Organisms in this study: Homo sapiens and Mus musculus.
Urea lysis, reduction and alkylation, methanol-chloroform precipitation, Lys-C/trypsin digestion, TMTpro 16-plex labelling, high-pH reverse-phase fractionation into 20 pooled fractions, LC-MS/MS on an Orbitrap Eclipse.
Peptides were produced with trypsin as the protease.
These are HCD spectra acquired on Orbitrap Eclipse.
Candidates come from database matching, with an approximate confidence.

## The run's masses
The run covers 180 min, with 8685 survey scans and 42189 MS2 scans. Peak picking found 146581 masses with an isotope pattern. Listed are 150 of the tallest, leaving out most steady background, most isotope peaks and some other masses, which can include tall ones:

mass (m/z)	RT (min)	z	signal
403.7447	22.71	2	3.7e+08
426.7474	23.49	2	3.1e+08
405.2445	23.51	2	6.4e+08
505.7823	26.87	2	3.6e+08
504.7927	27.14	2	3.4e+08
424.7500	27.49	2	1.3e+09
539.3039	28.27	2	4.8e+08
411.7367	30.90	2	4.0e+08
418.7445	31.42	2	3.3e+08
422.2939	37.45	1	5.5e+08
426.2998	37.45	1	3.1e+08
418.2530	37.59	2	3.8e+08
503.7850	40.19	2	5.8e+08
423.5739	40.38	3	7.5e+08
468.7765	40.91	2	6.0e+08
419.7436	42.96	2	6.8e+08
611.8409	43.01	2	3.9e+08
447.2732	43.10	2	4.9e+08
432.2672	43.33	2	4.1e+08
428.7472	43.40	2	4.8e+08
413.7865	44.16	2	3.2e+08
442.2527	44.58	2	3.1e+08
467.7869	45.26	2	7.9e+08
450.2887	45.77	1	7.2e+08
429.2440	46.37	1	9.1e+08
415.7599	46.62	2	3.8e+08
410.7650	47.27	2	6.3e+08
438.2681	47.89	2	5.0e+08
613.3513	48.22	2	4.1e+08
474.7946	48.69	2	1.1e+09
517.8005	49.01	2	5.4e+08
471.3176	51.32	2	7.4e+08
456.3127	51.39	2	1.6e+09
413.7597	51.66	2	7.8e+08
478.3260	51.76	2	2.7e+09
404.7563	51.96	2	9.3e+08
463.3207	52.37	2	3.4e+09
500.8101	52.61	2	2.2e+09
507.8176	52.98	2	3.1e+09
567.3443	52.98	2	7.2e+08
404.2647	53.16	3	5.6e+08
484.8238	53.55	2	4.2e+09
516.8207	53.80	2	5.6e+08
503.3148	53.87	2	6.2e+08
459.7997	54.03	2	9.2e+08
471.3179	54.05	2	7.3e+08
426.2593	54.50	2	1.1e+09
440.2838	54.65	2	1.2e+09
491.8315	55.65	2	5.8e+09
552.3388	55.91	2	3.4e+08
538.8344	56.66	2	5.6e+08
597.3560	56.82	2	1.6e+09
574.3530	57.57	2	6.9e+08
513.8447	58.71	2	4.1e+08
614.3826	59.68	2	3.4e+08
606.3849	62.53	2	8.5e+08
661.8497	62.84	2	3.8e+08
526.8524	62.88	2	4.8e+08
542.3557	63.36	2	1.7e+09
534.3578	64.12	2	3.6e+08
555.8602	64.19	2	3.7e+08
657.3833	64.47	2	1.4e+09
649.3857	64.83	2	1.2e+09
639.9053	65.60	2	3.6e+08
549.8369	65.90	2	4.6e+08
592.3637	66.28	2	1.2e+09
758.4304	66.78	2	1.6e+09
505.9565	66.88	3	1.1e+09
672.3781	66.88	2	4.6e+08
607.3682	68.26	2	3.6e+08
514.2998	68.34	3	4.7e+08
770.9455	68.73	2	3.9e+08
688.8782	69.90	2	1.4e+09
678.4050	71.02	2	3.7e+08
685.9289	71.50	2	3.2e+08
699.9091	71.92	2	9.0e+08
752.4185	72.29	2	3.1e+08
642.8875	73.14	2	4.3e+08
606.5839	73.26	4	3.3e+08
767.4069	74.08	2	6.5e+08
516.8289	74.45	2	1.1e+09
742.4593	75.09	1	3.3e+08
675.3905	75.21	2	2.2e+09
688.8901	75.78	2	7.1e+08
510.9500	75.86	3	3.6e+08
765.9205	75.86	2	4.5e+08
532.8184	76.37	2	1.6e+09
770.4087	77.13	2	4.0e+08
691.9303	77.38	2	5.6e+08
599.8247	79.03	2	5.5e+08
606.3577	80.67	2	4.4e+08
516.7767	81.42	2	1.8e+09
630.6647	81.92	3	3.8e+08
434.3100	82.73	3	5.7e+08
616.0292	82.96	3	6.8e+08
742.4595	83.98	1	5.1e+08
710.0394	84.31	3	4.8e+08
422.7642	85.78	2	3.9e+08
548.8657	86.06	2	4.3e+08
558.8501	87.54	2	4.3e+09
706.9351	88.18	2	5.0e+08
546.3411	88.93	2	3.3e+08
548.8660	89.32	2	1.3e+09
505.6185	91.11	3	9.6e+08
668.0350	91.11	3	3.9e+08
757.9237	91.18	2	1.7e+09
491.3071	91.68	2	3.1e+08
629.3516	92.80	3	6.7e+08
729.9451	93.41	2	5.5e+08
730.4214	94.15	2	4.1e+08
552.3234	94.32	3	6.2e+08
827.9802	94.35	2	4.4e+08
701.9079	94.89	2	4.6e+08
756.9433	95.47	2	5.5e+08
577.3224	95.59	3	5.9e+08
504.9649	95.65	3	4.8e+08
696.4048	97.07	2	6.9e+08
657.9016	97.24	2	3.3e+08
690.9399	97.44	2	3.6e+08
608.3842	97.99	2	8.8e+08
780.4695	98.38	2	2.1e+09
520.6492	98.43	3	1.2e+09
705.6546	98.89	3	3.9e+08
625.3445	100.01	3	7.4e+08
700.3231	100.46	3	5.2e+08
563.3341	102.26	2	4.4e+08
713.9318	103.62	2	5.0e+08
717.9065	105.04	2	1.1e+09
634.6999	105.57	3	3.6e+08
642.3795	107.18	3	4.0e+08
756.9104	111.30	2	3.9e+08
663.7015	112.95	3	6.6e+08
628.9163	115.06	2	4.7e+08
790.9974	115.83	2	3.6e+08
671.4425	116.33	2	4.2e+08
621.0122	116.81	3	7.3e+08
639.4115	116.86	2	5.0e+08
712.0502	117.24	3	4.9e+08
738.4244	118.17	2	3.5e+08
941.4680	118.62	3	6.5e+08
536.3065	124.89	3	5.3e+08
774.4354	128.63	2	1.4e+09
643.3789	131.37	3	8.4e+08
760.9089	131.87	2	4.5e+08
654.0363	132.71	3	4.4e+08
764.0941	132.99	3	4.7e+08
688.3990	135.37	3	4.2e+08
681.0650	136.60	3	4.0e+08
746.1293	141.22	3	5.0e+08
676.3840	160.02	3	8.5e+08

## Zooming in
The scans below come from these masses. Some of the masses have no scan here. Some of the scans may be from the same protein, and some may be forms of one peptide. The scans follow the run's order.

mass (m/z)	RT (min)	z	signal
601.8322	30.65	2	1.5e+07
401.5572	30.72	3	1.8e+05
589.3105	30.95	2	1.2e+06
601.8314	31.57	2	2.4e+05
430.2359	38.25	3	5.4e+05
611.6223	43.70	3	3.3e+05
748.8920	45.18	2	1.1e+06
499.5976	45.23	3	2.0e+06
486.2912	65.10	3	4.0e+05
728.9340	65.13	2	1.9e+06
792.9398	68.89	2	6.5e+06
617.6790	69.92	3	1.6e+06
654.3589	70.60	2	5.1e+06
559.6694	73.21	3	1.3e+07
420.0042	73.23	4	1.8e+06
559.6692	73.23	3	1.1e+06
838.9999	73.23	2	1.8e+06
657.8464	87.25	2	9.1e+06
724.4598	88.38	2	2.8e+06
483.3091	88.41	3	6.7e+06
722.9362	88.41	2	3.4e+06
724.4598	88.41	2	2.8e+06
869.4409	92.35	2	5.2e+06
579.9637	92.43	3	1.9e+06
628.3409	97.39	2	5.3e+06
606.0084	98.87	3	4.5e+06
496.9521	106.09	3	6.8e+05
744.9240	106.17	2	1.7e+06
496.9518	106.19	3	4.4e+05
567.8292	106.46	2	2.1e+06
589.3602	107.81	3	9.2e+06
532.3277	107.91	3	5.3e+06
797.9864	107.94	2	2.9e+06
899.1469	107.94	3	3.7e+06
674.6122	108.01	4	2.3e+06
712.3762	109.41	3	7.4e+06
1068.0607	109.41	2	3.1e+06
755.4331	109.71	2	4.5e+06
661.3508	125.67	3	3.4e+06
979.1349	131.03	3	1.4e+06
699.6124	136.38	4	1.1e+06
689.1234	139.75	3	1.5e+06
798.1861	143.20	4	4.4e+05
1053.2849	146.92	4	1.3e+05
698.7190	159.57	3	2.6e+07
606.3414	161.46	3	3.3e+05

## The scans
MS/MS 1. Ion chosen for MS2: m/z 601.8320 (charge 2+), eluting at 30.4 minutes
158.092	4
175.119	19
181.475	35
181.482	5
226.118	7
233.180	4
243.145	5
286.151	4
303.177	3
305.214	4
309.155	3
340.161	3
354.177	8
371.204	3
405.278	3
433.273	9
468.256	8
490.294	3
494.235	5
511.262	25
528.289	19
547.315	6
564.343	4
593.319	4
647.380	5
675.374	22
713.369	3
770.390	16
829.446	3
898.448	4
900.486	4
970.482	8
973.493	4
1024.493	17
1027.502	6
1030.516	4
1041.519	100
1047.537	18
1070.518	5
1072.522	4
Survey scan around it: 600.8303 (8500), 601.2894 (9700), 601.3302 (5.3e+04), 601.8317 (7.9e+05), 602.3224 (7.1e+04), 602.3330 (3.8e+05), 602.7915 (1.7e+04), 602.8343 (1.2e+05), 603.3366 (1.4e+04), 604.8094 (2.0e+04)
What it could be: {"[+304.2071]-QGGQPGAQR": 0.99}
Source protein: Voltage-dependent P/Q-type calcium channel subunit alpha-1A (Cacna1a, P97445)
Fragment annotation:
- y1-NH3, 158.092
- y1, 175.119
- internal PGA, 226.118
- y2-NH3, 286.151
- y2, 303.177
- tag ion, 305.214
- internal GGQP, 340.161
- internal QPGA, 354.177
- a1, 405.278
- b1, 433.273
- b2, 490.294
- y5-NH3, 511.262
- y5, 528.289
- b3, 547.315
- precursor-NH3++, 593.319
- a4, 647.380
- b4, 675.374
- y7, 713.369
- y8, 770.390
- b6, 829.446
- b7, 900.486

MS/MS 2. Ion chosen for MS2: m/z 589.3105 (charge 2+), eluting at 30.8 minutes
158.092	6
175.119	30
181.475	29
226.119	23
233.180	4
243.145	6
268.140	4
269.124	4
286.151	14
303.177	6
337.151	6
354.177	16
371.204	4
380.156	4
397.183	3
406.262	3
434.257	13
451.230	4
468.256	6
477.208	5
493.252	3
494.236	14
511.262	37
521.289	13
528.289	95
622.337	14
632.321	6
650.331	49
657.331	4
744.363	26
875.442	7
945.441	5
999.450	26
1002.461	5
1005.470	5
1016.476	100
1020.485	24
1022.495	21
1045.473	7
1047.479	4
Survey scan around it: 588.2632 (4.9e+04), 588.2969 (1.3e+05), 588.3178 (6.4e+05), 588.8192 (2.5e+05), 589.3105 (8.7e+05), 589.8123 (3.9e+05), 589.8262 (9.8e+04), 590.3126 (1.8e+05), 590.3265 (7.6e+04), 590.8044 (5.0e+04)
What it could be: {"[+304.2071]-ESEPQQR": 0.99}
Source protein: Voltage-dependent P/Q-type calcium channel subunit alpha-1A (Cacna1a, P97445)
Fragment annotation:
- y1-NH3, 158.092
- y1, 175.119
- internal PQ, 226.119
- y2-NH3, 286.151
- y2, 303.177
- internal PQQ, 354.177
- a1, 406.262
- b1, 434.257
- y4-NH3, 511.262
- b2, 521.289
- y4, 528.289
- a3, 622.337
- b3-H2O, 632.321
- b3, 650.331
- y5, 657.331
- y6, 744.363
- b5, 875.442

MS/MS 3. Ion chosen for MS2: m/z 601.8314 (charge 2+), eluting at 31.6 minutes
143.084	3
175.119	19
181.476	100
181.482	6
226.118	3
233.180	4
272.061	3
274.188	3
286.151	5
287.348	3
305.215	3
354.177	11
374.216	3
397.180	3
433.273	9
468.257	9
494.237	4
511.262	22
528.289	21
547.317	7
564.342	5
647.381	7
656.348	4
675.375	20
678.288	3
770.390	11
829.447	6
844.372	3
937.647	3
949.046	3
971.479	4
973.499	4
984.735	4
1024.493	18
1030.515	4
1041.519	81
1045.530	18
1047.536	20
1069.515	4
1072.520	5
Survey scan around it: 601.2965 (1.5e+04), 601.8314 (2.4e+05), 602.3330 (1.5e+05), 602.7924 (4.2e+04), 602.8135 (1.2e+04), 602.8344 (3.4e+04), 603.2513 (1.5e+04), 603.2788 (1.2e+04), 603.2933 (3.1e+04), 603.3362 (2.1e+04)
The same precursor as scan 1. The peaks in common include scan 1's b1, b3, b4, b6, y1, y5 and y8.
What it could be: {"[+304.2071]-QGGQPGAQR": 0.98}
Source protein: Voltage-dependent P/Q-type calcium channel subunit alpha-1A (Cacna1a, P97445)
Fragment annotation:
- y1, 175.119
- internal PGA, 226.118
- y2-NH3, 286.151
- tag ion, 305.215
- internal QPGA, 354.177
- y3, 374.216
- b1, 433.273
- y5-NH3, 511.262
- y5, 528.289
- b3, 547.317
- a4, 647.381
- y6, 656.348
- b4, 675.375
- y8, 770.390
- b6, 829.447

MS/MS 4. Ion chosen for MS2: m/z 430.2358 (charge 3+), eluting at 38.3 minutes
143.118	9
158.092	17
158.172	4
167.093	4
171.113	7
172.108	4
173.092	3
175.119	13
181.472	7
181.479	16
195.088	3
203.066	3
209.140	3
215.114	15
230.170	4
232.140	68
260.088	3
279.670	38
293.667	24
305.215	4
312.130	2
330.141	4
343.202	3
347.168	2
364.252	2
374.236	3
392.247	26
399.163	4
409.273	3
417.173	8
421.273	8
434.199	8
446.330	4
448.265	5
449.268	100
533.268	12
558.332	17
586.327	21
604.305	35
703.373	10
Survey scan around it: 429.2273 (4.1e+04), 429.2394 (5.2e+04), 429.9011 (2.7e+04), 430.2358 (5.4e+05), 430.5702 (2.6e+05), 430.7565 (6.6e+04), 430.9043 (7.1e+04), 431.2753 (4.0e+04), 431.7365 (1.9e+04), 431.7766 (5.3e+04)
What it could be: {"[+304.2071]-SGHVAVSDGR": 0.99}
Source protein: Kelch domain-containing protein 2 (Klhdc2, Q4G5Y1)
Fragment annotation:
- internal VA-CO, 143.118
- y1-NH3, 158.092
- internal GH-CO, 167.093
- internal VA, 171.113
- y1, 175.119
- internal GH, 195.088
- internal SD, 203.066
- y2-NH3, 215.114
- y2, 232.140
- internal SDG, 260.088
- b3++, 293.667
- tag ion, 305.215
- y3-NH3, 330.141
- b4++, 343.202
- y3, 347.168
- a1, 364.252
- b1, 392.247
- y4-NH3, 417.173
- a2, 421.273
- y4, 434.199
- b2, 449.268
- y5, 533.268
- a3, 558.332
- b3, 586.327
- y6, 604.305
- y7, 703.373

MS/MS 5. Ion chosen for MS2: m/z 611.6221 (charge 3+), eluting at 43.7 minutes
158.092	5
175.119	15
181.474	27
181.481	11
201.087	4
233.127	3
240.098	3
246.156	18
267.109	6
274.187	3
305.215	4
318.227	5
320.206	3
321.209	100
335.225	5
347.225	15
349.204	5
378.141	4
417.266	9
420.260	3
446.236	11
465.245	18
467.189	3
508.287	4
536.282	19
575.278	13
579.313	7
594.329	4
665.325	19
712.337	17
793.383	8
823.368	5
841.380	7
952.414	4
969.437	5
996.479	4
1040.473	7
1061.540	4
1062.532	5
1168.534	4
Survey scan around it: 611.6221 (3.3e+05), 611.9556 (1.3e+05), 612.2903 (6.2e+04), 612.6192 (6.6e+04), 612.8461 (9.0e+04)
What it could be: {"[+304.2071]-C[+57.0215]AEQAQEHEAEAR": 0.99}
Source protein: Centrosome-associated protein CEP250 (Cep250, Q60952)
Fragment annotation:
- y1-NH3, 158.092
- y1, 175.119
- internal AE, 201.087
- y2, 246.156
- internal EH, 267.109
- tag ion, 305.215
- y4, 446.236
- b1, 465.245
- internal EHEA, 467.189
- a2, 508.287
- b2, 536.282
- y5, 575.278
- b3, 665.325
- y6, 712.337
- b4, 793.383
- y7-H2O, 823.368
- y7, 841.380
- y8-NH3, 952.414
- y8, 969.437
- y9, 1040.473
- y10, 1168.534

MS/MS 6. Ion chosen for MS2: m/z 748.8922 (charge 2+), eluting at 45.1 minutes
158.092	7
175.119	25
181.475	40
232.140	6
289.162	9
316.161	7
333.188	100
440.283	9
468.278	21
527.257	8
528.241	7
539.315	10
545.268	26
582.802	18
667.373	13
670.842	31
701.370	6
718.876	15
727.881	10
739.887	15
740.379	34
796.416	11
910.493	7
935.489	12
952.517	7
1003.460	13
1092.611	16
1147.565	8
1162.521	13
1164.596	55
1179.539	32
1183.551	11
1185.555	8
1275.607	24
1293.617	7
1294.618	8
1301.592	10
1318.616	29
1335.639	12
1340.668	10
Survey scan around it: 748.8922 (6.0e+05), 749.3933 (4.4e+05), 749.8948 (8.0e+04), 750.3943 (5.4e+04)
What it could be: {"[+304.2071]-YAQERPDTGR": 0.99}
Source protein: Voltage-dependent P/Q-type calcium channel subunit alpha-1A (Cacna1a, P97445)
Fragment annotation:
- y1-NH3, 158.092
- y1, 175.119
- y2, 232.140
- y3-NH3, 316.161
- y3, 333.188
- a1, 440.283
- b1, 468.278
- y5-H2O, 527.257
- y5-NH3, 528.241
- b2, 539.315
- y5, 545.268
- b7++, 582.802
- b3, 667.373
- y6, 701.370
- precursor-H2O++, 739.887
- precursor-NH3++, 740.379
- b4, 796.416
- b5-NH3, 935.489
- b5, 952.517
- b7-NH3, 1147.565
- b7, 1164.596

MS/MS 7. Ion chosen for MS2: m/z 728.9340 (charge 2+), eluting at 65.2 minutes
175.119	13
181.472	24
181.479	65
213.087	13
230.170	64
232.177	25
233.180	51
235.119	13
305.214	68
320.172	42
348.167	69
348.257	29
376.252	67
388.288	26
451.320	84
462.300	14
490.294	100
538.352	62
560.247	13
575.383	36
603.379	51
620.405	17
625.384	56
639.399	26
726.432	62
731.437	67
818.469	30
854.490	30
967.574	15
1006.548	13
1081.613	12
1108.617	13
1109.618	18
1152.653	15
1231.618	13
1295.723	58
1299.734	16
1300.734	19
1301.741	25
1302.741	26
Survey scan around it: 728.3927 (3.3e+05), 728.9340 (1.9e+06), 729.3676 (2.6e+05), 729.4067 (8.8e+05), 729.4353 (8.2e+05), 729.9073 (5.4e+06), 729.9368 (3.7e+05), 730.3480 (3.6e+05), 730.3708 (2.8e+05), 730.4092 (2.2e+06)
What it could be: {"[+304.2071]-ANLQSTSK[+304.2071]": 0.99}
Source protein: DmX-like protein 1 (Dmxl1, Q6PNC0)
Fragment annotation:
- tag ion, 305.214
- a1, 348.257
- b1, 376.252
- y1, 451.320
- a2, 462.300
- b2, 490.294
- y2, 538.352
- a3, 575.383
- b3, 603.379
- y3, 639.399
- y4, 726.432
- b4, 731.437
- b5, 818.469
- y5, 854.490
- y6, 967.574
- b7, 1006.548
- y7, 1081.613

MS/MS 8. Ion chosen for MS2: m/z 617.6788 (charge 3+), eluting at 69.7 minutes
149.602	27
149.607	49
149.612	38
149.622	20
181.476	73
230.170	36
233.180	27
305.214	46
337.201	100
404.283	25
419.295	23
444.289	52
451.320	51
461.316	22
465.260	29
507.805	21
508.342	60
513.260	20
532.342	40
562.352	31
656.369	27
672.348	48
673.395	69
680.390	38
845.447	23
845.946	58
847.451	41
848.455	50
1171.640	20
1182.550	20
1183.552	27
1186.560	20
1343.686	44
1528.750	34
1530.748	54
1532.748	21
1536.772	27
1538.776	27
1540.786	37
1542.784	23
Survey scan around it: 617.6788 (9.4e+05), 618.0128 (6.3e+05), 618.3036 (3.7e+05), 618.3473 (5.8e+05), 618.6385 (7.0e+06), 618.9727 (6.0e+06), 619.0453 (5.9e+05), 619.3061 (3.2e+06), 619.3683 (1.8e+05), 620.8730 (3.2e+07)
What it could be: {"[+304.2071]-RPDQQLQ[+0.9840]GDGK[+304.2071]": 0.95}
Source protein: SERPINE1 mRNA-binding protein 1 (Serbp1, Q9CY58)
Fragment annotation:
- tag ion, 305.214
- b3++, 337.201
- y1, 451.320
- b1, 461.316
- b5++, 465.260
- y2, 508.342
- b3-NH3, 656.369
- b9++, 672.348
- b3, 673.395
- y4, 680.390
- b7, 1171.640
- b9, 1343.686

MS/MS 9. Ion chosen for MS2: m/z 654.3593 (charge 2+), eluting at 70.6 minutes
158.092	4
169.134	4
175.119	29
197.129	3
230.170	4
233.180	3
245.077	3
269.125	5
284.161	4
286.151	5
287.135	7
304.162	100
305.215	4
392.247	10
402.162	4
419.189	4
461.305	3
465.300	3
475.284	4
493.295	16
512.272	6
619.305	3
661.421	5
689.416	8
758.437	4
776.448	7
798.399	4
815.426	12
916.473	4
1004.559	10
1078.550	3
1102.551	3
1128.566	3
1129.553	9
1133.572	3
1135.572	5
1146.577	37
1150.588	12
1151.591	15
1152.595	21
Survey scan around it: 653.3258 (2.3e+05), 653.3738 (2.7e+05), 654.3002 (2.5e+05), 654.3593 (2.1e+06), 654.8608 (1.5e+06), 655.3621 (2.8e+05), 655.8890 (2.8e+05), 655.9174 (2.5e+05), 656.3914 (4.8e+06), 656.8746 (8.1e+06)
What it could be: {"[+304.2071]-STPVSLDER": 0.99}
Source protein: DmX-like protein 1 (Dmxl1, Q6PNC0)
Fragment annotation:
- y1-NH3, 158.092
- internal PV-CO, 169.134
- y1, 175.119
- internal PV, 197.129
- internal DE, 245.077
- internal PVS, 284.161
- y2-H2O, 286.151
- y2-NH3, 287.135
- y2, 304.162
- tag ion, 305.215
- b1, 392.247
- y3-NH3, 402.162
- y3, 419.189
- a2, 465.300
- b2-H2O, 475.284
- b2, 493.295
- internal PVSLD, 512.272
- y5, 619.305
- a4, 661.421
- b4, 689.416
- b5-H2O, 758.437
- b5, 776.448
- y7-NH3, 798.399
- y7, 815.426
- y8, 916.473
- b7, 1004.559

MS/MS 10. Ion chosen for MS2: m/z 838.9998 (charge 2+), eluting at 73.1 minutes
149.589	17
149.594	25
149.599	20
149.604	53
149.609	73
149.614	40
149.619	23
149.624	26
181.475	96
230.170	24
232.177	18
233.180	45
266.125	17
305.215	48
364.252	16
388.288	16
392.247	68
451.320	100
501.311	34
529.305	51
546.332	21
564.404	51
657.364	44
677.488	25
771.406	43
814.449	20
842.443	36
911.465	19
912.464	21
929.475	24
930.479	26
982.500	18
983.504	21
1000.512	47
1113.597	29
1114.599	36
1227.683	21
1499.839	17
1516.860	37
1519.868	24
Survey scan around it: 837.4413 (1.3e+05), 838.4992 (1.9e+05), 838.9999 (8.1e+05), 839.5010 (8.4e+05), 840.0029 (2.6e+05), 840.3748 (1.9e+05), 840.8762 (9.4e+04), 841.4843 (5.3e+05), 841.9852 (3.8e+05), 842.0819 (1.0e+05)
What it could be: {"[+304.2071]-SHQNASAIIK[+304.2071]": 0.99}
Source protein: InaD-like protein (Patj, Q63ZW7)
Fragment annotation:
- internal HQ, 266.125
- tag ion, 305.215
- a1, 364.252
- b1, 392.247
- y1, 451.320
- a2, 501.311
- b2, 529.305
- y2, 564.404
- b3, 657.364
- y3, 677.488
- b4, 771.406
- a5, 814.449
- b5, 842.443
- b6-H2O, 911.465
- b6-H2O 13C, 912.464
- b6, 929.475
- b6 13C, 930.479
- b7-H2O, 982.500
- b7-H2O 13C, 983.504
- b7, 1000.512
- b8, 1113.597
- b8 13C, 1114.599

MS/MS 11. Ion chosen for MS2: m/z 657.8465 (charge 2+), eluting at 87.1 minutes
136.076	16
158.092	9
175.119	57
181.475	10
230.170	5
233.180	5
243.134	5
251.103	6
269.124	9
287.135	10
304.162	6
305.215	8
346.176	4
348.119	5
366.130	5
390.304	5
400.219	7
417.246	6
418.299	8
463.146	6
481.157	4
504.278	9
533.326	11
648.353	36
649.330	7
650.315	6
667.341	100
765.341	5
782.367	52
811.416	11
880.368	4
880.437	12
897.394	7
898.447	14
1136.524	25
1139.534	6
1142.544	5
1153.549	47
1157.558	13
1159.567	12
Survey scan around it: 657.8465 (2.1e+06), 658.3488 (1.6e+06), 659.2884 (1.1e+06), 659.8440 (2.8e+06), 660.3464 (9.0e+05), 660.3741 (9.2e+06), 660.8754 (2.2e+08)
What it could be: {"[+304.2071]-LDDYSLER": 0.99}
Source protein: Voltage-dependent P/Q-type calcium channel subunit alpha-1A (Cacna1a, P97445)
Fragment annotation:
- imm. Y, 136.076
- y1-NH3, 158.092
- y1, 175.119
- internal LE, 243.134
- internal YS, 251.103
- y2-NH3, 287.135
- y2, 304.162
- tag ion, 305.215
- internal DYS-H2O, 348.119
- internal DYS, 366.130
- a1, 390.304
- y3-NH3, 400.219
- y3, 417.246
- b1, 418.299
- internal DDYS, 481.157
- y4, 504.278
- b2, 533.326
- b3, 648.353
- precursor-NH3++, 649.330
- y5-NH3, 650.315
- y5, 667.341
- y6-NH3, 765.341
- y6, 782.367
- b4, 811.416
- y7-NH3, 880.368
- b5-H2O, 880.437
- y7, 897.394
- b5, 898.447

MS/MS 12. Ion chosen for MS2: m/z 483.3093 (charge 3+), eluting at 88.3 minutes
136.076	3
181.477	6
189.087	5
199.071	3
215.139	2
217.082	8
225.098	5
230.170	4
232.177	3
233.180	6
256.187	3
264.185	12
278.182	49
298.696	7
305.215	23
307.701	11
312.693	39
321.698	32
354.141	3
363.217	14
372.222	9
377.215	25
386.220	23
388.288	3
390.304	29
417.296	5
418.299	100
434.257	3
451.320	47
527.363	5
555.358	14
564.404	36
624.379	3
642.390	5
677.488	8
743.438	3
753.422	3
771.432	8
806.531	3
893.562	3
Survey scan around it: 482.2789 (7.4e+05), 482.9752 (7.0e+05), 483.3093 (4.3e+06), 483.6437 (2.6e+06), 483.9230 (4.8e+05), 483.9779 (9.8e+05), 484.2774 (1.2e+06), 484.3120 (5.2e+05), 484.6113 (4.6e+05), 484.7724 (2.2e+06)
What it could be: {"[+304.2071]-IHSEILK[+304.2071]": 0.99}
Source protein: Glycogen phosphorylase, muscle form (Pygm, Q9WUB3)
Fragment annotation:
- internal SE-CO, 189.087
- internal SE-H2O, 199.071
- internal SE, 217.082
- internal HS, 225.098
- b2++, 278.182
- tag ion, 305.215
- b3-H2O++, 312.693
- b3++, 321.698
- internal HSE, 354.141
- b4-H2O++, 377.215
- b4++, 386.220
- a1, 390.304
- b1, 418.299
- y1, 451.320
- a2, 527.363
- b2, 555.358
- y2, 564.404
- b3-H2O, 624.379
- b3, 642.390
- y3, 677.488
- a4, 743.438
- b4-H2O, 753.422
- b4, 771.432
- y4, 806.531
- y5, 893.562

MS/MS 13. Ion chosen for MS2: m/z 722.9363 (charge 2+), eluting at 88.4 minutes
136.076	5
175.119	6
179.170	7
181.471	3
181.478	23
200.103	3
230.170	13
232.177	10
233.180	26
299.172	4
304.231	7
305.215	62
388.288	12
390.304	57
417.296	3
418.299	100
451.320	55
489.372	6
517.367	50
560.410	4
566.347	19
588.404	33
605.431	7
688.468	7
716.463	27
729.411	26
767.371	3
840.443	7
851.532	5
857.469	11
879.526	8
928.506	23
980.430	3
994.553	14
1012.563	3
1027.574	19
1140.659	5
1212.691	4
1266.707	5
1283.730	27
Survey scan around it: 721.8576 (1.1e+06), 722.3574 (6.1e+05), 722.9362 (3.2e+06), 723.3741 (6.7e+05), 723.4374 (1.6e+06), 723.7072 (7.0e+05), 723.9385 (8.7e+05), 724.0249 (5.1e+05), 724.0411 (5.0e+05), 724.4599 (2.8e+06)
What it could be: {"[+304.2071]-IVAQYDK[+304.2071]": 0.99}
Source protein: 1-phosphatidylinositol 4,5-bisphosphate phosphodiesterase (Plcb4, Q91UZ1)
Fragment annotation:
- imm. Y, 136.076
- internal AQ, 200.103
- internal VAQ, 299.172
- tag ion, 305.215
- a1, 390.304
- b1, 418.299
- y1, 451.320
- a2, 489.372
- b2, 517.367
- a3, 560.410
- y2, 566.347
- b3, 588.404
- a4, 688.468
- b4, 716.463
- y3, 729.411
- y4-NH3, 840.443
- a5, 851.532
- y4, 857.469
- b5, 879.526
- y5, 928.506
- b6, 994.553
- y6, 1027.574

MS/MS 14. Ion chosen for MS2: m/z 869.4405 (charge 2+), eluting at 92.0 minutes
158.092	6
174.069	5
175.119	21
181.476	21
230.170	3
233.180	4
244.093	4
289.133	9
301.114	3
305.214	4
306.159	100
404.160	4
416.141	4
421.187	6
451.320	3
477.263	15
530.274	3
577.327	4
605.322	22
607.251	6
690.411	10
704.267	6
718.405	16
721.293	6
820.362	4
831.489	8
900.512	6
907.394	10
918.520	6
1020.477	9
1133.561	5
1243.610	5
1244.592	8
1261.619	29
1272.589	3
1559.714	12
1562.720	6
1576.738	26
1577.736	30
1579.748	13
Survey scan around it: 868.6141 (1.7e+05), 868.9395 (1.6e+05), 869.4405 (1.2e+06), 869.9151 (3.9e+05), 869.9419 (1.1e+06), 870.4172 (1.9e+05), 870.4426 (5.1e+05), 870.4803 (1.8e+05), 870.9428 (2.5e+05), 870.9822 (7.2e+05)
What it could be: {"[+304.2071]-GDQILSVNGEDMR": 0.99}
Source protein: InaD-like protein (Patj, Q63ZW7)
Fragment annotation:
- y1-NH3, 158.092
- y1, 175.119
- internal DQ, 244.093
- y2-NH3, 289.133
- internal NGE, 301.114
- tag ion, 305.214
- y2, 306.159
- y3-NH3, 404.160
- internal NGED, 416.141
- y3, 421.187
- b2, 477.263
- a3, 577.327
- b3, 605.322
- y5, 607.251
- a4, 690.411
- y6-NH3, 704.267
- b4, 718.405
- y6, 721.293
- y7, 820.362
- b5, 831.489
- b6-H2O, 900.512
- y8, 907.394
- b6, 918.520
- y9, 1020.477
- y10, 1133.561
- y11-H2O, 1243.610
- y11-NH3, 1244.592
- y11, 1261.619

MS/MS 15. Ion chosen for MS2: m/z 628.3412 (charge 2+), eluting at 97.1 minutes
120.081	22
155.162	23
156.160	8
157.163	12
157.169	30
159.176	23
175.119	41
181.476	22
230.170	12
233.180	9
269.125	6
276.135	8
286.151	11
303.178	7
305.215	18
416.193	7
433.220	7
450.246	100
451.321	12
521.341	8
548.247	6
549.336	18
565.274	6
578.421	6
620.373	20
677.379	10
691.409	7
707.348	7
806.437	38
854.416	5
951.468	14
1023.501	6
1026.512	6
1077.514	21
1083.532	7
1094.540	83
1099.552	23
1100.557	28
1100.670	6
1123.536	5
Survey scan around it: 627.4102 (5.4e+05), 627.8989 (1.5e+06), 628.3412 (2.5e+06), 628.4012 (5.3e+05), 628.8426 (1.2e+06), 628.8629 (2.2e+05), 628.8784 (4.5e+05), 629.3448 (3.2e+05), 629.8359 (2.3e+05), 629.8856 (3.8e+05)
What it could be: {"[+304.2071]-PFAADFQR": 0.99}
Source protein: 1,4-alpha-glucan-branching enzyme (Gbe1, Q9D6Y9)
Fragment annotation:
- imm. F, 120.081
- y1, 175.119
- internal FQ, 276.135
- y2-NH3, 286.151
- y2, 303.178
- tag ion, 305.215
- y3-NH3, 433.220
- y3, 450.246
- a2, 521.341
- y4-NH3, 548.247
- b2, 549.336
- y4, 565.274
- b3, 620.373
- b4, 691.409
- y6, 707.348
- b5, 806.437
- y7, 854.416

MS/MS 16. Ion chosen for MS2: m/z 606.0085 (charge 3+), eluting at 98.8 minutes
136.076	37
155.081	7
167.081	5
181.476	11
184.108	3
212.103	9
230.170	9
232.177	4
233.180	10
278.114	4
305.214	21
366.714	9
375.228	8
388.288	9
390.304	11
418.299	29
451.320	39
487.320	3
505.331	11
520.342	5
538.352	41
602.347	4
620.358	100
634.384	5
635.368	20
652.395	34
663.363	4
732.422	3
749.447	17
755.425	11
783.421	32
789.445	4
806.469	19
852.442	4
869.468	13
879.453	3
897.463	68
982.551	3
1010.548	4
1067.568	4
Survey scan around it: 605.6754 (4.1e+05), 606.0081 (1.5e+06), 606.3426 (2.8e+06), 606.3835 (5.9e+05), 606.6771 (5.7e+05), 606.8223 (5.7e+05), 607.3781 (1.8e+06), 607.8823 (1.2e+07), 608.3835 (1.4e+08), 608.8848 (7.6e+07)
What it could be: {"[+304.2071]-LSDYNIGPNSK[+304.2071]": 0.99}
Source protein: Ubiquitin-like protein 4A (Ubl4a, P21126)
Fragment annotation:
- imm. Y, 136.076
- internal GP, 155.081
- internal PN-CO, 184.108
- internal PN, 212.103
- internal YN, 278.114
- tag ion, 305.214
- y4-NH3++, 366.714
- y4++, 375.228
- a1, 390.304
- b1, 418.299
- y1, 451.320
- b2-H2O, 487.320
- b2, 505.331
- y2-H2O, 520.342
- y2, 538.352
- b3-H2O, 602.347
- b3, 620.358
- y3-H2O, 634.384
- y3-NH3, 635.368
- y3, 652.395
- y4-NH3, 732.422
- y4, 749.447
- a4, 755.425
- b4, 783.421
- y5-NH3, 789.445
- y5, 806.469
- a5, 869.468
- b5-H2O, 879.453
- b5, 897.463
- a6, 982.551
- b6, 1010.548
- b7, 1067.568

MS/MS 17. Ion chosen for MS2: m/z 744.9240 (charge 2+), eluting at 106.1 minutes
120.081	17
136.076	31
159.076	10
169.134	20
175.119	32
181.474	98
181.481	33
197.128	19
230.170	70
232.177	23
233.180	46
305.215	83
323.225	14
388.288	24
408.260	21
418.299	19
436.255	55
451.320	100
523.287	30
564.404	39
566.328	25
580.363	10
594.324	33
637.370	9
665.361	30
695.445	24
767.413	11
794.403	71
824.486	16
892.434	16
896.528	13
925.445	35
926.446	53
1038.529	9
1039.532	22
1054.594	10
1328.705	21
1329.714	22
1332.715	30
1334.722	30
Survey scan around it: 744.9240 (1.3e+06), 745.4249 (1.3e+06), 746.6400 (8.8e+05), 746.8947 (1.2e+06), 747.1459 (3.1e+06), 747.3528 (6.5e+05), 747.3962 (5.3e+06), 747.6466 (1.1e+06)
What it could be: {"[+304.2071]-MSAAEMLK[+304.2071]": 0.99}
Source protein: NHS-like protein 1 (Nhsl1, Q8CAF4)
Fragment annotation:
- tag ion, 305.215
- a1, 408.260
- b1, 436.255
- y1, 451.320
- b2, 523.287
- y2, 564.404
- a3, 566.328
- b3, 594.324
- a4, 637.370
- b4, 665.361
- y3, 695.445
- b5, 794.403
- y4, 824.486
- b6, 925.445
- b7, 1038.529

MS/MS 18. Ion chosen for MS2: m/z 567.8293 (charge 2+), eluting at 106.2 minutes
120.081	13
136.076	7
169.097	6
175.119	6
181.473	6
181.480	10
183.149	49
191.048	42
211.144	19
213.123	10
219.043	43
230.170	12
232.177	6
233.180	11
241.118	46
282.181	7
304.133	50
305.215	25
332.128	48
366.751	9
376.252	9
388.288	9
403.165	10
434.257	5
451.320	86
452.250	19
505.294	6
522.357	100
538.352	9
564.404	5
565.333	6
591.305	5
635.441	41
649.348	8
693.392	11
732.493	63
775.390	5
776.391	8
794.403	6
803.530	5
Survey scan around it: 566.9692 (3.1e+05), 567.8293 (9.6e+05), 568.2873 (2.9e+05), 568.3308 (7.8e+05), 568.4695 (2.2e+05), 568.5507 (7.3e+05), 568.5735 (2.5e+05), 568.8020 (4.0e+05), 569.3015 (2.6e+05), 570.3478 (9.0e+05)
What it could be: {"[+42.0106]-M[+15.9949]AAAPALK[+304.2071]": 0.99}
Source protein: Alpha-mannosidase 2C1 (MAN2C1, Q9NTJ4, Homo sapiens)
Fragment annotation:
- internal PAL, 282.181
- a3, 304.133
- tag ion, 305.215
- b3, 332.128
- y4++, 366.751
- b4, 403.165
- y1, 451.320
- y2, 564.404
- y3, 635.441
- y4, 732.493
- y5, 803.530

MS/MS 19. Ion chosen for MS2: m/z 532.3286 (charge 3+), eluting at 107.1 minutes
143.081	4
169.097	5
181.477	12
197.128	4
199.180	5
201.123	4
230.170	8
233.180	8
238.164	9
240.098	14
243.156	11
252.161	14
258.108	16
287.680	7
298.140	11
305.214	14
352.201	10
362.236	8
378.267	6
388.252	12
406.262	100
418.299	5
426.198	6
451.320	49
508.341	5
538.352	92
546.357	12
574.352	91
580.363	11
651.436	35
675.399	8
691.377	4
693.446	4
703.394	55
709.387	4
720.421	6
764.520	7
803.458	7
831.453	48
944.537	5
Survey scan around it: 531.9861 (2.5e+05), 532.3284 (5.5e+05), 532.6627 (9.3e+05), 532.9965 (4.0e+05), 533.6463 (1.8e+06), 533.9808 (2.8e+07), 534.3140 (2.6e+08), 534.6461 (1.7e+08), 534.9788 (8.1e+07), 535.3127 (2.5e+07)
What it could be: {"[+304.2071]-TPAEQLLSK[+304.2071]": 0.99}
Source protein: Pre-mRNA-processing factor 40 homolog A (Prpf40a, Q9R1C7)
Fragment annotation:
- internal PA, 169.097
- internal LS, 201.123
- internal EQ-H2O, 240.098
- internal EQ, 258.108
- internal PAE, 298.140
- tag ion, 305.214
- a1, 378.267
- b1, 406.262
- internal PAEQ, 426.198
- y1, 451.320
- y2, 538.352
- a3, 546.357
- b3, 574.352
- y3, 651.436
- a4, 675.399
- b4, 703.394
- y4, 764.520
- a5, 803.458
- b5, 831.453
- b6, 944.537

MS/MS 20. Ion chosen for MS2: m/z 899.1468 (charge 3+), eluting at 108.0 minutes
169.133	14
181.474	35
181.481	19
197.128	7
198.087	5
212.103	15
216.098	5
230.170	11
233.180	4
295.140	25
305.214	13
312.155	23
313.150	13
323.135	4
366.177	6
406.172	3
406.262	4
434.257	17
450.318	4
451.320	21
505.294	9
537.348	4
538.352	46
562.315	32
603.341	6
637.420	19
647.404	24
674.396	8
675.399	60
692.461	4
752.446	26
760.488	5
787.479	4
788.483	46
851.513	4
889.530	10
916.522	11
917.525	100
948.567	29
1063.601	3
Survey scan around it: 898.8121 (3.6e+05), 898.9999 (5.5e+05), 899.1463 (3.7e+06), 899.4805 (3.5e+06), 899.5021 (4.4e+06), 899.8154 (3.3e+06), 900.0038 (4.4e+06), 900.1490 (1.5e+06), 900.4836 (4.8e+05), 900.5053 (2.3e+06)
What it could be: {"[+304.2071]-EAGLLEPNTAASSSDPVDVSK[+304.2071]": 0.99}
Source protein: NHS-like protein 1 (Nhsl1, Q8CAF4)
Fragment annotation:
- internal PV-CO, 169.133
- internal PV, 197.128
- internal NT-H2O, 198.087
- internal PN, 212.103
- internal NT, 216.098
- internal PNT-H2O, 295.140
- tag ion, 305.214
- internal DPV, 312.155
- internal PNT, 313.150
- a1, 406.262
- b1, 434.257
- y1, 451.320
- b2, 505.294
- y2, 538.352
- b3, 562.315
- y3, 637.420
- a4, 647.404
- b4, 675.399
- y4, 752.446
- a5, 760.488
- b5, 788.483
- y5, 851.513
- a6, 889.530
- b6, 917.525
- y6, 948.567
- y7, 1063.601

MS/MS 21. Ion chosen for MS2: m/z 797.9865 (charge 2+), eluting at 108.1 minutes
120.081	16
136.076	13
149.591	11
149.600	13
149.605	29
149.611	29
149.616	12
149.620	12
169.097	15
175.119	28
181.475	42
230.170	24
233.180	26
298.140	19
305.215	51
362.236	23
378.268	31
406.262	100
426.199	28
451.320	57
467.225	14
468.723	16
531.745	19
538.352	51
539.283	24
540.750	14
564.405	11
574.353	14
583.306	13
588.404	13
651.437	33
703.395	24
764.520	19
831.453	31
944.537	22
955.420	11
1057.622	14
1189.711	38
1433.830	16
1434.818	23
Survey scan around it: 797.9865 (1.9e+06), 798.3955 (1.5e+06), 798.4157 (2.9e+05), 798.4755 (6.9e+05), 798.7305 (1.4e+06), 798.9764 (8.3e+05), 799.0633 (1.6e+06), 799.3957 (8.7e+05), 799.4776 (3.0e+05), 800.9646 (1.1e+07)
Same neutral mass as scan 19, in a different charge state. The peaks in common include scan 19's b3, b4, b5, b6, y1, y2, y3 and y4.
What it could be: {"[+304.2071]-TPAEQLLSK[+304.2071]": 0.99}
Source protein: Pre-mRNA-processing factor 40 homolog A (Prpf40a, Q9R1C7)
Fragment annotation:
- internal PA, 169.097
- internal PAE, 298.140
- tag ion, 305.215
- a1, 378.268
- b1, 406.262
- internal PAEQ, 426.199
- y1, 451.320
- y2, 538.352
- internal PAEQL, 539.283
- b3, 574.353
- y3, 651.437
- b4, 703.395
- y4, 764.520
- b5, 831.453
- b6, 944.537
- b7, 1057.622
- y8, 1189.711

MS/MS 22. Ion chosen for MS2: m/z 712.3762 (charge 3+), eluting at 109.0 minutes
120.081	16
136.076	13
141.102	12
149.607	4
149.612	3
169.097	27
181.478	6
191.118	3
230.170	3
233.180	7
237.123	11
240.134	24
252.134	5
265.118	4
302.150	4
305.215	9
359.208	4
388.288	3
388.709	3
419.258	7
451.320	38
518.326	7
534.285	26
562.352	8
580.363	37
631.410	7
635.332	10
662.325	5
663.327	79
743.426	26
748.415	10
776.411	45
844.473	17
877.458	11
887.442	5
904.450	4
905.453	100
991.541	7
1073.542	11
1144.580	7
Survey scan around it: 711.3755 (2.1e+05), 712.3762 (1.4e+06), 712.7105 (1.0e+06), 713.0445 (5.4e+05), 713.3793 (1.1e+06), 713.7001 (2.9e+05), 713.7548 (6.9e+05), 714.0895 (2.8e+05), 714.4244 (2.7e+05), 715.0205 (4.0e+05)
What it could be: {"[+304.2071]-NDEIEPAAFTYEK[+304.2071]": 0.99}
Source protein: 1-phosphatidylinositol 4,5-bisphosphate phosphodiesterase (Plcb4, Q91UZ1)
Fragment annotation:
- imm. F, 120.081
- imm. Y, 136.076
- internal PA-CO, 141.102
- internal PA, 169.097
- internal TY-CO, 237.123
- internal PAA, 240.134
- internal TY, 265.118
- tag ion, 305.215
- b1, 419.258
- y1, 451.320
- b2, 534.285
- y2-H2O, 562.352
- y2, 580.363
- a3, 635.332
- b3, 663.327
- y3, 743.426
- a4, 748.415
- b4, 776.411
- y4, 844.473
- a5, 877.458
- b5-H2O, 887.442
- b5, 905.453
- y5, 991.541
- b7, 1073.542
- b8, 1144.580

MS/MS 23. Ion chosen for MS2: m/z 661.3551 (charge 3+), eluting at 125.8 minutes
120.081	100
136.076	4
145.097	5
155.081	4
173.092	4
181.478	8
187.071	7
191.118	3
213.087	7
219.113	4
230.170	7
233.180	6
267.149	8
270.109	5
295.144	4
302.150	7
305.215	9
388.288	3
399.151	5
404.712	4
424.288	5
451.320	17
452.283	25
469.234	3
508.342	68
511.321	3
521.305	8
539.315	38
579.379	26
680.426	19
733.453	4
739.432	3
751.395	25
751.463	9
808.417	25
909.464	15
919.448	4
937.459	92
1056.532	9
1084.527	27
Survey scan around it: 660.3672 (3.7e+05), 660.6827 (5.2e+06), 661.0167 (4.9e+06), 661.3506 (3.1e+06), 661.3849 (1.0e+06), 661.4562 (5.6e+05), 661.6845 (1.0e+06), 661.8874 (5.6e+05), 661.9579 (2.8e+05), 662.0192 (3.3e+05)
What it could be: {"[+304.2071]-FSPDGEFFATAGK[+304.2071]": 0.99}
Source protein: DmX-like protein 1 (Dmxl1, Q6PNC0)
Fragment annotation:
- imm. F, 120.081
- internal AT-CO, 145.097
- internal AT-H2O, 155.081
- internal AT, 173.092
- internal GE, 187.071
- internal FA-CO, 191.118
- internal PD, 213.087
- internal FA, 219.113
- internal FF-CO, 267.149
- internal PDG, 270.109
- internal FF, 295.144
- tag ion, 305.215
- internal PDGE, 399.151
- a1, 424.288
- y1, 451.320
- b1, 452.283
- y2, 508.342
- a2, 511.321
- b2-H2O, 521.305
- b2, 539.315
- y3, 579.379
- y4, 680.426
- y5-H2O, 733.453
- b4, 751.395
- y5, 751.463
- b5, 808.417
- a6, 909.464
- b6-H2O, 919.448
- b6, 937.459
- a7, 1056.532
- b7, 1084.527

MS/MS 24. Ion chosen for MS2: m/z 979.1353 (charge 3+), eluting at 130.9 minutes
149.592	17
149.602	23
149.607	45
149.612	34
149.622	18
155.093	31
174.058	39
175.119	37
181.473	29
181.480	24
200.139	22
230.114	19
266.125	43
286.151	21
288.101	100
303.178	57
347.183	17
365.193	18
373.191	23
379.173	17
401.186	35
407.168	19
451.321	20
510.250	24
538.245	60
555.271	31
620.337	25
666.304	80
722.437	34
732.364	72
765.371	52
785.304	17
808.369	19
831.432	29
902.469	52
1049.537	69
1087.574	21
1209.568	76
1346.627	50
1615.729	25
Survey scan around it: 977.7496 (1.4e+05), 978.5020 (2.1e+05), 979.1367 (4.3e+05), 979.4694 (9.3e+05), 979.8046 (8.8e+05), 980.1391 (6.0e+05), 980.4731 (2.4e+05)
What it could be: {"[+42.0106]-MNLHQVLTGAVNPGDHC[+57.0215]FAVGSVGEQR": 0.99}
Source protein: DmX-like protein 1 (Dmxl1, Q6PNC0)
Fragment annotation:
- b1, 174.058
- y1, 175.119
- internal TGA, 230.114
- internal HQ, 266.125
- y2-NH3, 286.151
- b2, 288.101
- y2, 303.178
- internal NLH, 365.193
- a3, 373.191
- b3, 401.186
- internal PGDH, 407.168
- b9-NH3++, 510.250
- b4, 538.245
- b5, 666.304
- y7, 732.364
- b6, 765.371
- y15++, 808.369
- y8, 831.432
- y9, 902.469
- y10, 1049.537
- y11, 1209.568
- y12, 1346.627
- y15, 1615.729

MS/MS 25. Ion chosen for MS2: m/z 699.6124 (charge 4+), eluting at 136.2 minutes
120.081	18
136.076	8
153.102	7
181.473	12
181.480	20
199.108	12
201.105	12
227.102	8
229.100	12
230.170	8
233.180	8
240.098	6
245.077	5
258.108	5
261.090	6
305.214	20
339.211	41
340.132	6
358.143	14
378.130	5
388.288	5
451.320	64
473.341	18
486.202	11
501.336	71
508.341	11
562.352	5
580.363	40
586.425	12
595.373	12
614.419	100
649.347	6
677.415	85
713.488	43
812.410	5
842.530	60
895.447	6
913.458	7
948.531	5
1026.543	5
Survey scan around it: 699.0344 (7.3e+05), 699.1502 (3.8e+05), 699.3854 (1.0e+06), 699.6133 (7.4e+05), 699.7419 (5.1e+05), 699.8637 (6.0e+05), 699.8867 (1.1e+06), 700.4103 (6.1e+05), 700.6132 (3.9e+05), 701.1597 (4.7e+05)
What it could be: {"[+304.2071]-PVIVEPMEQFDDEDGLPEK[+304.2071]": 0.90}
Source protein: Paraspeckle component 1 (Pspc1, Q8R326)
Fragment annotation:
- imm. F, 120.081
- internal EP-CO, 199.108
- internal PM-CO, 201.105
- internal EP, 227.102
- internal PM, 229.100
- internal EQ-H2O, 240.098
- internal DE, 245.077
- internal EQ, 258.108
- internal ME, 261.090
- tag ion, 305.214
- y3++, 339.211
- internal EPM-H2O, 340.132
- internal EPM, 358.143
- internal FDD, 378.130
- y1, 451.320
- a2, 473.341
- internal PMEQ, 486.202
- b2, 501.336
- y2-H2O, 562.352
- y2, 580.363
- a3, 586.425
- b3, 614.419
- y3, 677.415
- b4, 713.488
- b5, 842.530

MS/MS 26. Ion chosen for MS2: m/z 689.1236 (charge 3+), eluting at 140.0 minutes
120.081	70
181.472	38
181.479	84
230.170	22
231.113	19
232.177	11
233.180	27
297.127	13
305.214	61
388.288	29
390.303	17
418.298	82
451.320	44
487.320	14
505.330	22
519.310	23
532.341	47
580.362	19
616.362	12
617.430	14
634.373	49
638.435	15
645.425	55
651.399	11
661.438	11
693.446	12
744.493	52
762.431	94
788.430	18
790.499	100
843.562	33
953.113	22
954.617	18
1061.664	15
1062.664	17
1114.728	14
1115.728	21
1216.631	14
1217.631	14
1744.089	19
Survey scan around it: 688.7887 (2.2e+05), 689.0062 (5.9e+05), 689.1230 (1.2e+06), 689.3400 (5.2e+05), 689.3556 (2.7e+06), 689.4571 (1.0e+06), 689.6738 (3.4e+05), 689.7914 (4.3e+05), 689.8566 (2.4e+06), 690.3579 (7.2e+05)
What it could be: {"[+304.2071]-LNLVVK[+304.2071]PLEK[+304.2071]": 0.99}
Source protein: Ubiquitin-like protein 4A (Ubl4a, P21126)
Fragment annotation:
- tag ion, 305.214
- a1, 390.303
- b1, 418.298
- y1, 451.320
- b2, 532.341
- y2, 580.362
- a3, 617.430
- b6++, 638.435
- b3, 645.425
- y6++, 661.438
- y3, 693.446
- b4, 744.493
- y4, 790.499
- b5, 843.562

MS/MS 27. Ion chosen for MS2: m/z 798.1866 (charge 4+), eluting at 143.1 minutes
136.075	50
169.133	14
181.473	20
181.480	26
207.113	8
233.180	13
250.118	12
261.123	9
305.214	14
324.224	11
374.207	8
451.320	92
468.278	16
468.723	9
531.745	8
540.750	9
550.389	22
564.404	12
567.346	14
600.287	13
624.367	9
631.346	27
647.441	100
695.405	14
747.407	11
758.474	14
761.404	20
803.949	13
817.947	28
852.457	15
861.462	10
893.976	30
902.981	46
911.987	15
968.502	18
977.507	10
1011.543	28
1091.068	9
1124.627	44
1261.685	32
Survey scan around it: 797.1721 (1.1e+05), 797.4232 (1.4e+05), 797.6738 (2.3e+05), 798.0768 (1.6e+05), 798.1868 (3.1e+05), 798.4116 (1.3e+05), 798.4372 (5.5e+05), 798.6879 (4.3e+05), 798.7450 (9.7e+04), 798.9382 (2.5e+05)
What it could be: {"[+304.2071]-YVGATTNIHPYLSTMINYAQPVK[+304.2071]": 0.99}
Source protein: 1-phosphatidylinositol 4,5-bisphosphate phosphodiesterase (Plcb4, Q91UZ1)
Fragment annotation:
- imm. Y, 136.075
- internal PY, 261.123
- tag ion, 305.214
- y3++, 324.224
- internal PYL, 374.207
- y1, 451.320
- b1, 468.278
- y2, 550.389
- b2, 567.346
- b3, 624.367
- b9++, 631.346
- y3, 647.441
- b4, 695.405
- y4-NH3, 758.474
- b11++, 761.404
- b12++, 817.947
- b13-H2O++, 852.457
- b13++, 861.462
- b14-H2O++, 902.981
- b14++, 911.987
- b15-H2O++, 968.502
- b15++, 977.507
- b7, 1011.543
- b17++, 1091.068
- b8, 1124.627
- b9, 1261.685

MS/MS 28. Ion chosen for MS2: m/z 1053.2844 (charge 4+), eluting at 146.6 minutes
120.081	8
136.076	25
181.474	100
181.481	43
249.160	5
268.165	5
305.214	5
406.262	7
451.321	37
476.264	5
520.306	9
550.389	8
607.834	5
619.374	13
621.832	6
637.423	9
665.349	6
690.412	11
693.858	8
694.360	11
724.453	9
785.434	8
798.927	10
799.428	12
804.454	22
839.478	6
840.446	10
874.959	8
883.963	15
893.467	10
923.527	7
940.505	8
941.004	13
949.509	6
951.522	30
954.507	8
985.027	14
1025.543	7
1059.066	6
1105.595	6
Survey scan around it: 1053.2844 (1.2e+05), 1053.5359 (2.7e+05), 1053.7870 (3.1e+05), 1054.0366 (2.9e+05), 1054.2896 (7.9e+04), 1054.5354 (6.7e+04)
What it could be: {"[+304.2071]-TNVANFPGHSGPITSIAFSENGYYLATAADDSSVK[+304.2071]": 0.99}
Source protein: Pre-mRNA-processing factor 19 (Prpf19, Q99KP6)
Fragment annotation:
- imm. F, 120.081
- imm. Y, 136.076
- internal GPI, 268.165
- tag ion, 305.214
- b1, 406.262
- y1, 451.321
- b2, 520.306
- y2, 550.389
- b3, 619.374
- b9++, 621.832
- y3, 637.423
- b10++, 665.349
- b4, 690.412
- b11++, 693.858
- b11++ 13C, 694.360
- y4, 724.453
- b13++, 798.927
- b13++ 13C, 799.428
- b5, 804.454
- y5, 839.478
- b14-H2O++, 840.446
- b15-H2O++, 883.963
- a6, 923.527
- b16-H2O++, 940.505
- b16-NH3++, 941.004
- b16++, 949.509
- b6, 951.522
- y6, 954.507
- b17++, 985.027
- y7, 1025.543
- b8, 1105.595

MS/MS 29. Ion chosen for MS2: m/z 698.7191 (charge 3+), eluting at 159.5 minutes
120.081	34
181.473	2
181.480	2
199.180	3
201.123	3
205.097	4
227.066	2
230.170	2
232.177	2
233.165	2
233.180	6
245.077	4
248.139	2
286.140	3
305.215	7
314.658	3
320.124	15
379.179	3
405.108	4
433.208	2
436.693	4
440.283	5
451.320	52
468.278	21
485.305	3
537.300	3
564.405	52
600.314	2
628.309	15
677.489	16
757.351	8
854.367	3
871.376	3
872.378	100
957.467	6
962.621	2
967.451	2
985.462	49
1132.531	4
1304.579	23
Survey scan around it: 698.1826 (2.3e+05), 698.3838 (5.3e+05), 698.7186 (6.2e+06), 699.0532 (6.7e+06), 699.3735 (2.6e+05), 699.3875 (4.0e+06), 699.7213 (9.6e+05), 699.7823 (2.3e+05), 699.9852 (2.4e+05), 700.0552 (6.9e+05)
What it could be: {"[+304.2071]-YC[+57.0215]EDLFGDLLLK[+304.2071]": 0.99}
Source protein: 1-phosphatidylinositol 4,5-bisphosphate phosphodiesterase (Plcb4, Q91UZ1)
Fragment annotation:
- imm. F, 120.081
- internal FG, 205.097
- internal ED-H2O, 227.066
- internal ED, 245.077
- internal GDL, 286.140
- tag ion, 305.215
- internal FGD, 320.124
- internal C[+57.0215]ED, 405.108
- internal DLFG, 433.208
- a1, 440.283
- y1, 451.320
- b1, 468.278
- y2, 564.405
- a2, 600.314
- b2, 628.309
- y3, 677.489
- b3, 757.351
- b4-H2O, 854.367
- b4, 872.378
- a5, 957.467
- y6, 962.621
- b5-H2O, 967.451
- b5, 985.462
- b6, 1132.531
- b8, 1304.579

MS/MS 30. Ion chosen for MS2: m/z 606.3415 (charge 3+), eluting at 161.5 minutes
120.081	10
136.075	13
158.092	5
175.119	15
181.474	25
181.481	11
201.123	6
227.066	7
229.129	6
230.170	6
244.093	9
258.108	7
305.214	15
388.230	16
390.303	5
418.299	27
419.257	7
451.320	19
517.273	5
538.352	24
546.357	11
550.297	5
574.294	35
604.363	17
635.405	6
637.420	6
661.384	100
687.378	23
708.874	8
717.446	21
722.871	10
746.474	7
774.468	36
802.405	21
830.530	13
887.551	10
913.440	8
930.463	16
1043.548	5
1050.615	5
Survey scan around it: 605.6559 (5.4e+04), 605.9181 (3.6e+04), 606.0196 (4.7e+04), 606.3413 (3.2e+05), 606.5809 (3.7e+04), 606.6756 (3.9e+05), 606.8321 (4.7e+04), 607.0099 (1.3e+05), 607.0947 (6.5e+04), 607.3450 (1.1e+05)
What it could be: {"[+304.2071]-LQDLLQDLGEAAAR": 0.99}
Source protein: Hexosaminidase D (Hexd, Q3U4H6)
Fragment annotation:
- y1-NH3, 158.092
- y1, 175.119
- y2-NH3, 229.129
- internal QD, 244.093
- internal GEA, 258.108
- tag ion, 305.214
- y4, 388.230
- a1, 390.303
- b1, 418.299
- y5, 517.273
- b2, 546.357
- y6, 574.294
- b3, 661.384
- y7, 687.378
- a4, 746.474
- b4, 774.468
- y8, 802.405
- b5, 887.551
- y9-NH3, 913.440
- y9, 930.463
- y10, 1043.548

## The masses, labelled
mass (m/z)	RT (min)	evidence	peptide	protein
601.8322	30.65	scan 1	[+304.2071]-QGGQPGAQR	Cacna1a
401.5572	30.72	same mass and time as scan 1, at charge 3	[+304.2071]-QGGQPGAQR	Cacna1a
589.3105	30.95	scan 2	[+304.2071]-ESEPQQR	Cacna1a
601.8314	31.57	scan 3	[+304.2071]-QGGQPGAQR	Cacna1a
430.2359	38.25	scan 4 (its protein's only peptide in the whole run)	[+304.2071]-SGHVAVSDGR	Klhdc2 (rests on one peptide)
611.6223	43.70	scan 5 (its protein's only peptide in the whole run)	[+304.2071]-C[+57.0215]AEQAQEHEAEAR	Cep250 (rests on one peptide)
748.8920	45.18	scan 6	[+304.2071]-YAQERPDTGR	Cacna1a
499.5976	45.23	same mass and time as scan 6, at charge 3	[+304.2071]-YAQERPDTGR	Cacna1a
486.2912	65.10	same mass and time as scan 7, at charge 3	[+304.2071]-ANLQSTSK[+304.2071]	Dmxl1
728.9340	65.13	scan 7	[+304.2071]-ANLQSTSK[+304.2071]	Dmxl1
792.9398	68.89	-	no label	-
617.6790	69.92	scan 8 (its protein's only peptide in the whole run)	[+304.2071]-RPDQQLQ[+0.9840]GDGK[+304.2071]	Serbp1 (rests on one peptide)
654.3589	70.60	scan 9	[+304.2071]-STPVSLDER	Dmxl1
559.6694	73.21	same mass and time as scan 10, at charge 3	[+304.2071]-SHQNASAIIK[+304.2071]	Patj
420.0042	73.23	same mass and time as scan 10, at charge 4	[+304.2071]-SHQNASAIIK[+304.2071]	Patj
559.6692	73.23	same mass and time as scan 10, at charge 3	[+304.2071]-SHQNASAIIK[+304.2071]	Patj
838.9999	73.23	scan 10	[+304.2071]-SHQNASAIIK[+304.2071]	Patj
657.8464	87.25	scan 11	[+304.2071]-LDDYSLER	Cacna1a
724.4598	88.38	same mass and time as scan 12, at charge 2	[+304.2071]-IHSEILK[+304.2071]	Pygm
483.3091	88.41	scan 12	[+304.2071]-IHSEILK[+304.2071]	Pygm
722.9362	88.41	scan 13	[+304.2071]-IVAQYDK[+304.2071]	Plcb4
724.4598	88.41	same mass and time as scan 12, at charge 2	[+304.2071]-IHSEILK[+304.2071]	Pygm
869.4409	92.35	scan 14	[+304.2071]-GDQILSVNGEDMR	Patj
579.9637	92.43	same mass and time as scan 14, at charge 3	[+304.2071]-GDQILSVNGEDMR	Patj
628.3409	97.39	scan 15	[+304.2071]-PFAADFQR	Gbe1
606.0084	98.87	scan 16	[+304.2071]-LSDYNIGPNSK[+304.2071]	Ubl4a
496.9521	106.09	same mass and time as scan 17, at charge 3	[+304.2071]-MSAAEMLK[+304.2071]	Nhsl1
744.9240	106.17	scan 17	[+304.2071]-MSAAEMLK[+304.2071]	Nhsl1
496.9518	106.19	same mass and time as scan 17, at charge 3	[+304.2071]-MSAAEMLK[+304.2071]	Nhsl1
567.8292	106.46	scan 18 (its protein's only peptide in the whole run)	[+42.0106]-M[+15.9949]AAAPALK[+304.2071]	MAN2C1 (rests on one peptide)
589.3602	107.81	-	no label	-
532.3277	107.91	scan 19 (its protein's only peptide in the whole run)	[+304.2071]-TPAEQLLSK[+304.2071]	Prpf40a (rests on one peptide)
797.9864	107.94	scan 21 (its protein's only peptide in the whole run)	[+304.2071]-TPAEQLLSK[+304.2071]	Prpf40a (rests on one peptide)
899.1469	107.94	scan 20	[+304.2071]-EAGLLEPNTAASSSDPVDVSK[+304.2071]	Nhsl1
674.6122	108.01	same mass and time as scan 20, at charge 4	[+304.2071]-EAGLLEPNTAASSSDPVDVSK[+304.2071]	Nhsl1
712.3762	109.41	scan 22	[+304.2071]-NDEIEPAAFTYEK[+304.2071]	Plcb4
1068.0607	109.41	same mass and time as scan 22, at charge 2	[+304.2071]-NDEIEPAAFTYEK[+304.2071]	Plcb4
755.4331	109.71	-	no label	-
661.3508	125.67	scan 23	[+304.2071]-FSPDGEFFATAGK[+304.2071]	Dmxl1
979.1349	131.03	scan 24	[+42.0106]-MNLHQVLTGAVNPGDHC[+57.0215]FAVGSVGEQR	Dmxl1
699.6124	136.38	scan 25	[+304.2071]-PVIVEPMEQFDDEDGLPEK[+304.2071]	Pspc1
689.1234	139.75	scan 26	[+304.2071]-LNLVVK[+304.2071]PLEK[+304.2071]	Ubl4a
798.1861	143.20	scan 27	[+304.2071]-YVGATTNIHPYLSTMINYAQPVK[+304.2071]	Plcb4
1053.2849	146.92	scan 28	[+304.2071]-TNVANFPGHSGPITSIAFSENGYYLATAADDSSVK[+304.2071]	Prpf19
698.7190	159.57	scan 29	[+304.2071]-YC[+57.0215]EDLFGDLLLK[+304.2071]	Plcb4
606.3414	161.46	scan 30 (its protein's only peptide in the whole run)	[+304.2071]-LQDLLQDLGEAAAR	Hexd (rests on one peptide)

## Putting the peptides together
- Scans 1, 2, 3, 6 and 11: 4 peptides of Voltage-dependent P/Q-type calcium channel subunit alpha-1A (Cacna1a, P97445). These scans cover residues 40-48, 881-887, 2087-2094 and 2180-2189 of its 2368 residues.
- Scans 7, 9, 23 and 24: 4 peptides of DmX-like protein 1 (Dmxl1, Q6PNC0). These scans cover residues 1-27, 174-186, 889-897 and 933-940 of its 3013 residues.
- Scans 10 and 14: 2 peptides of InaD-like protein (Patj, Q63ZW7). These scans cover residues 1305-1314 and 1612-1624 of its 1834 residues.
- Scans 13, 22, 27 and 29: 4 peptides of 1-phosphatidylinositol 4,5-bisphosphate phosphodiesterase (Plcb4, Q91UZ1). These scans cover residues 196-208, 423-434, 554-576 and 964-970 of its 1175 residues.
- Scans 16 and 26: 2 peptides of Ubiquitin-like protein 4A (Ubl4a, P21126). These scans cover residues 56-76 of its 157 residues.
- Scans 17 and 20: 2 peptides of NHS-like protein 1 (Nhsl1, Q8CAF4). These scans cover residues 1308-1328 and 1427-1434 of its 1587 residues.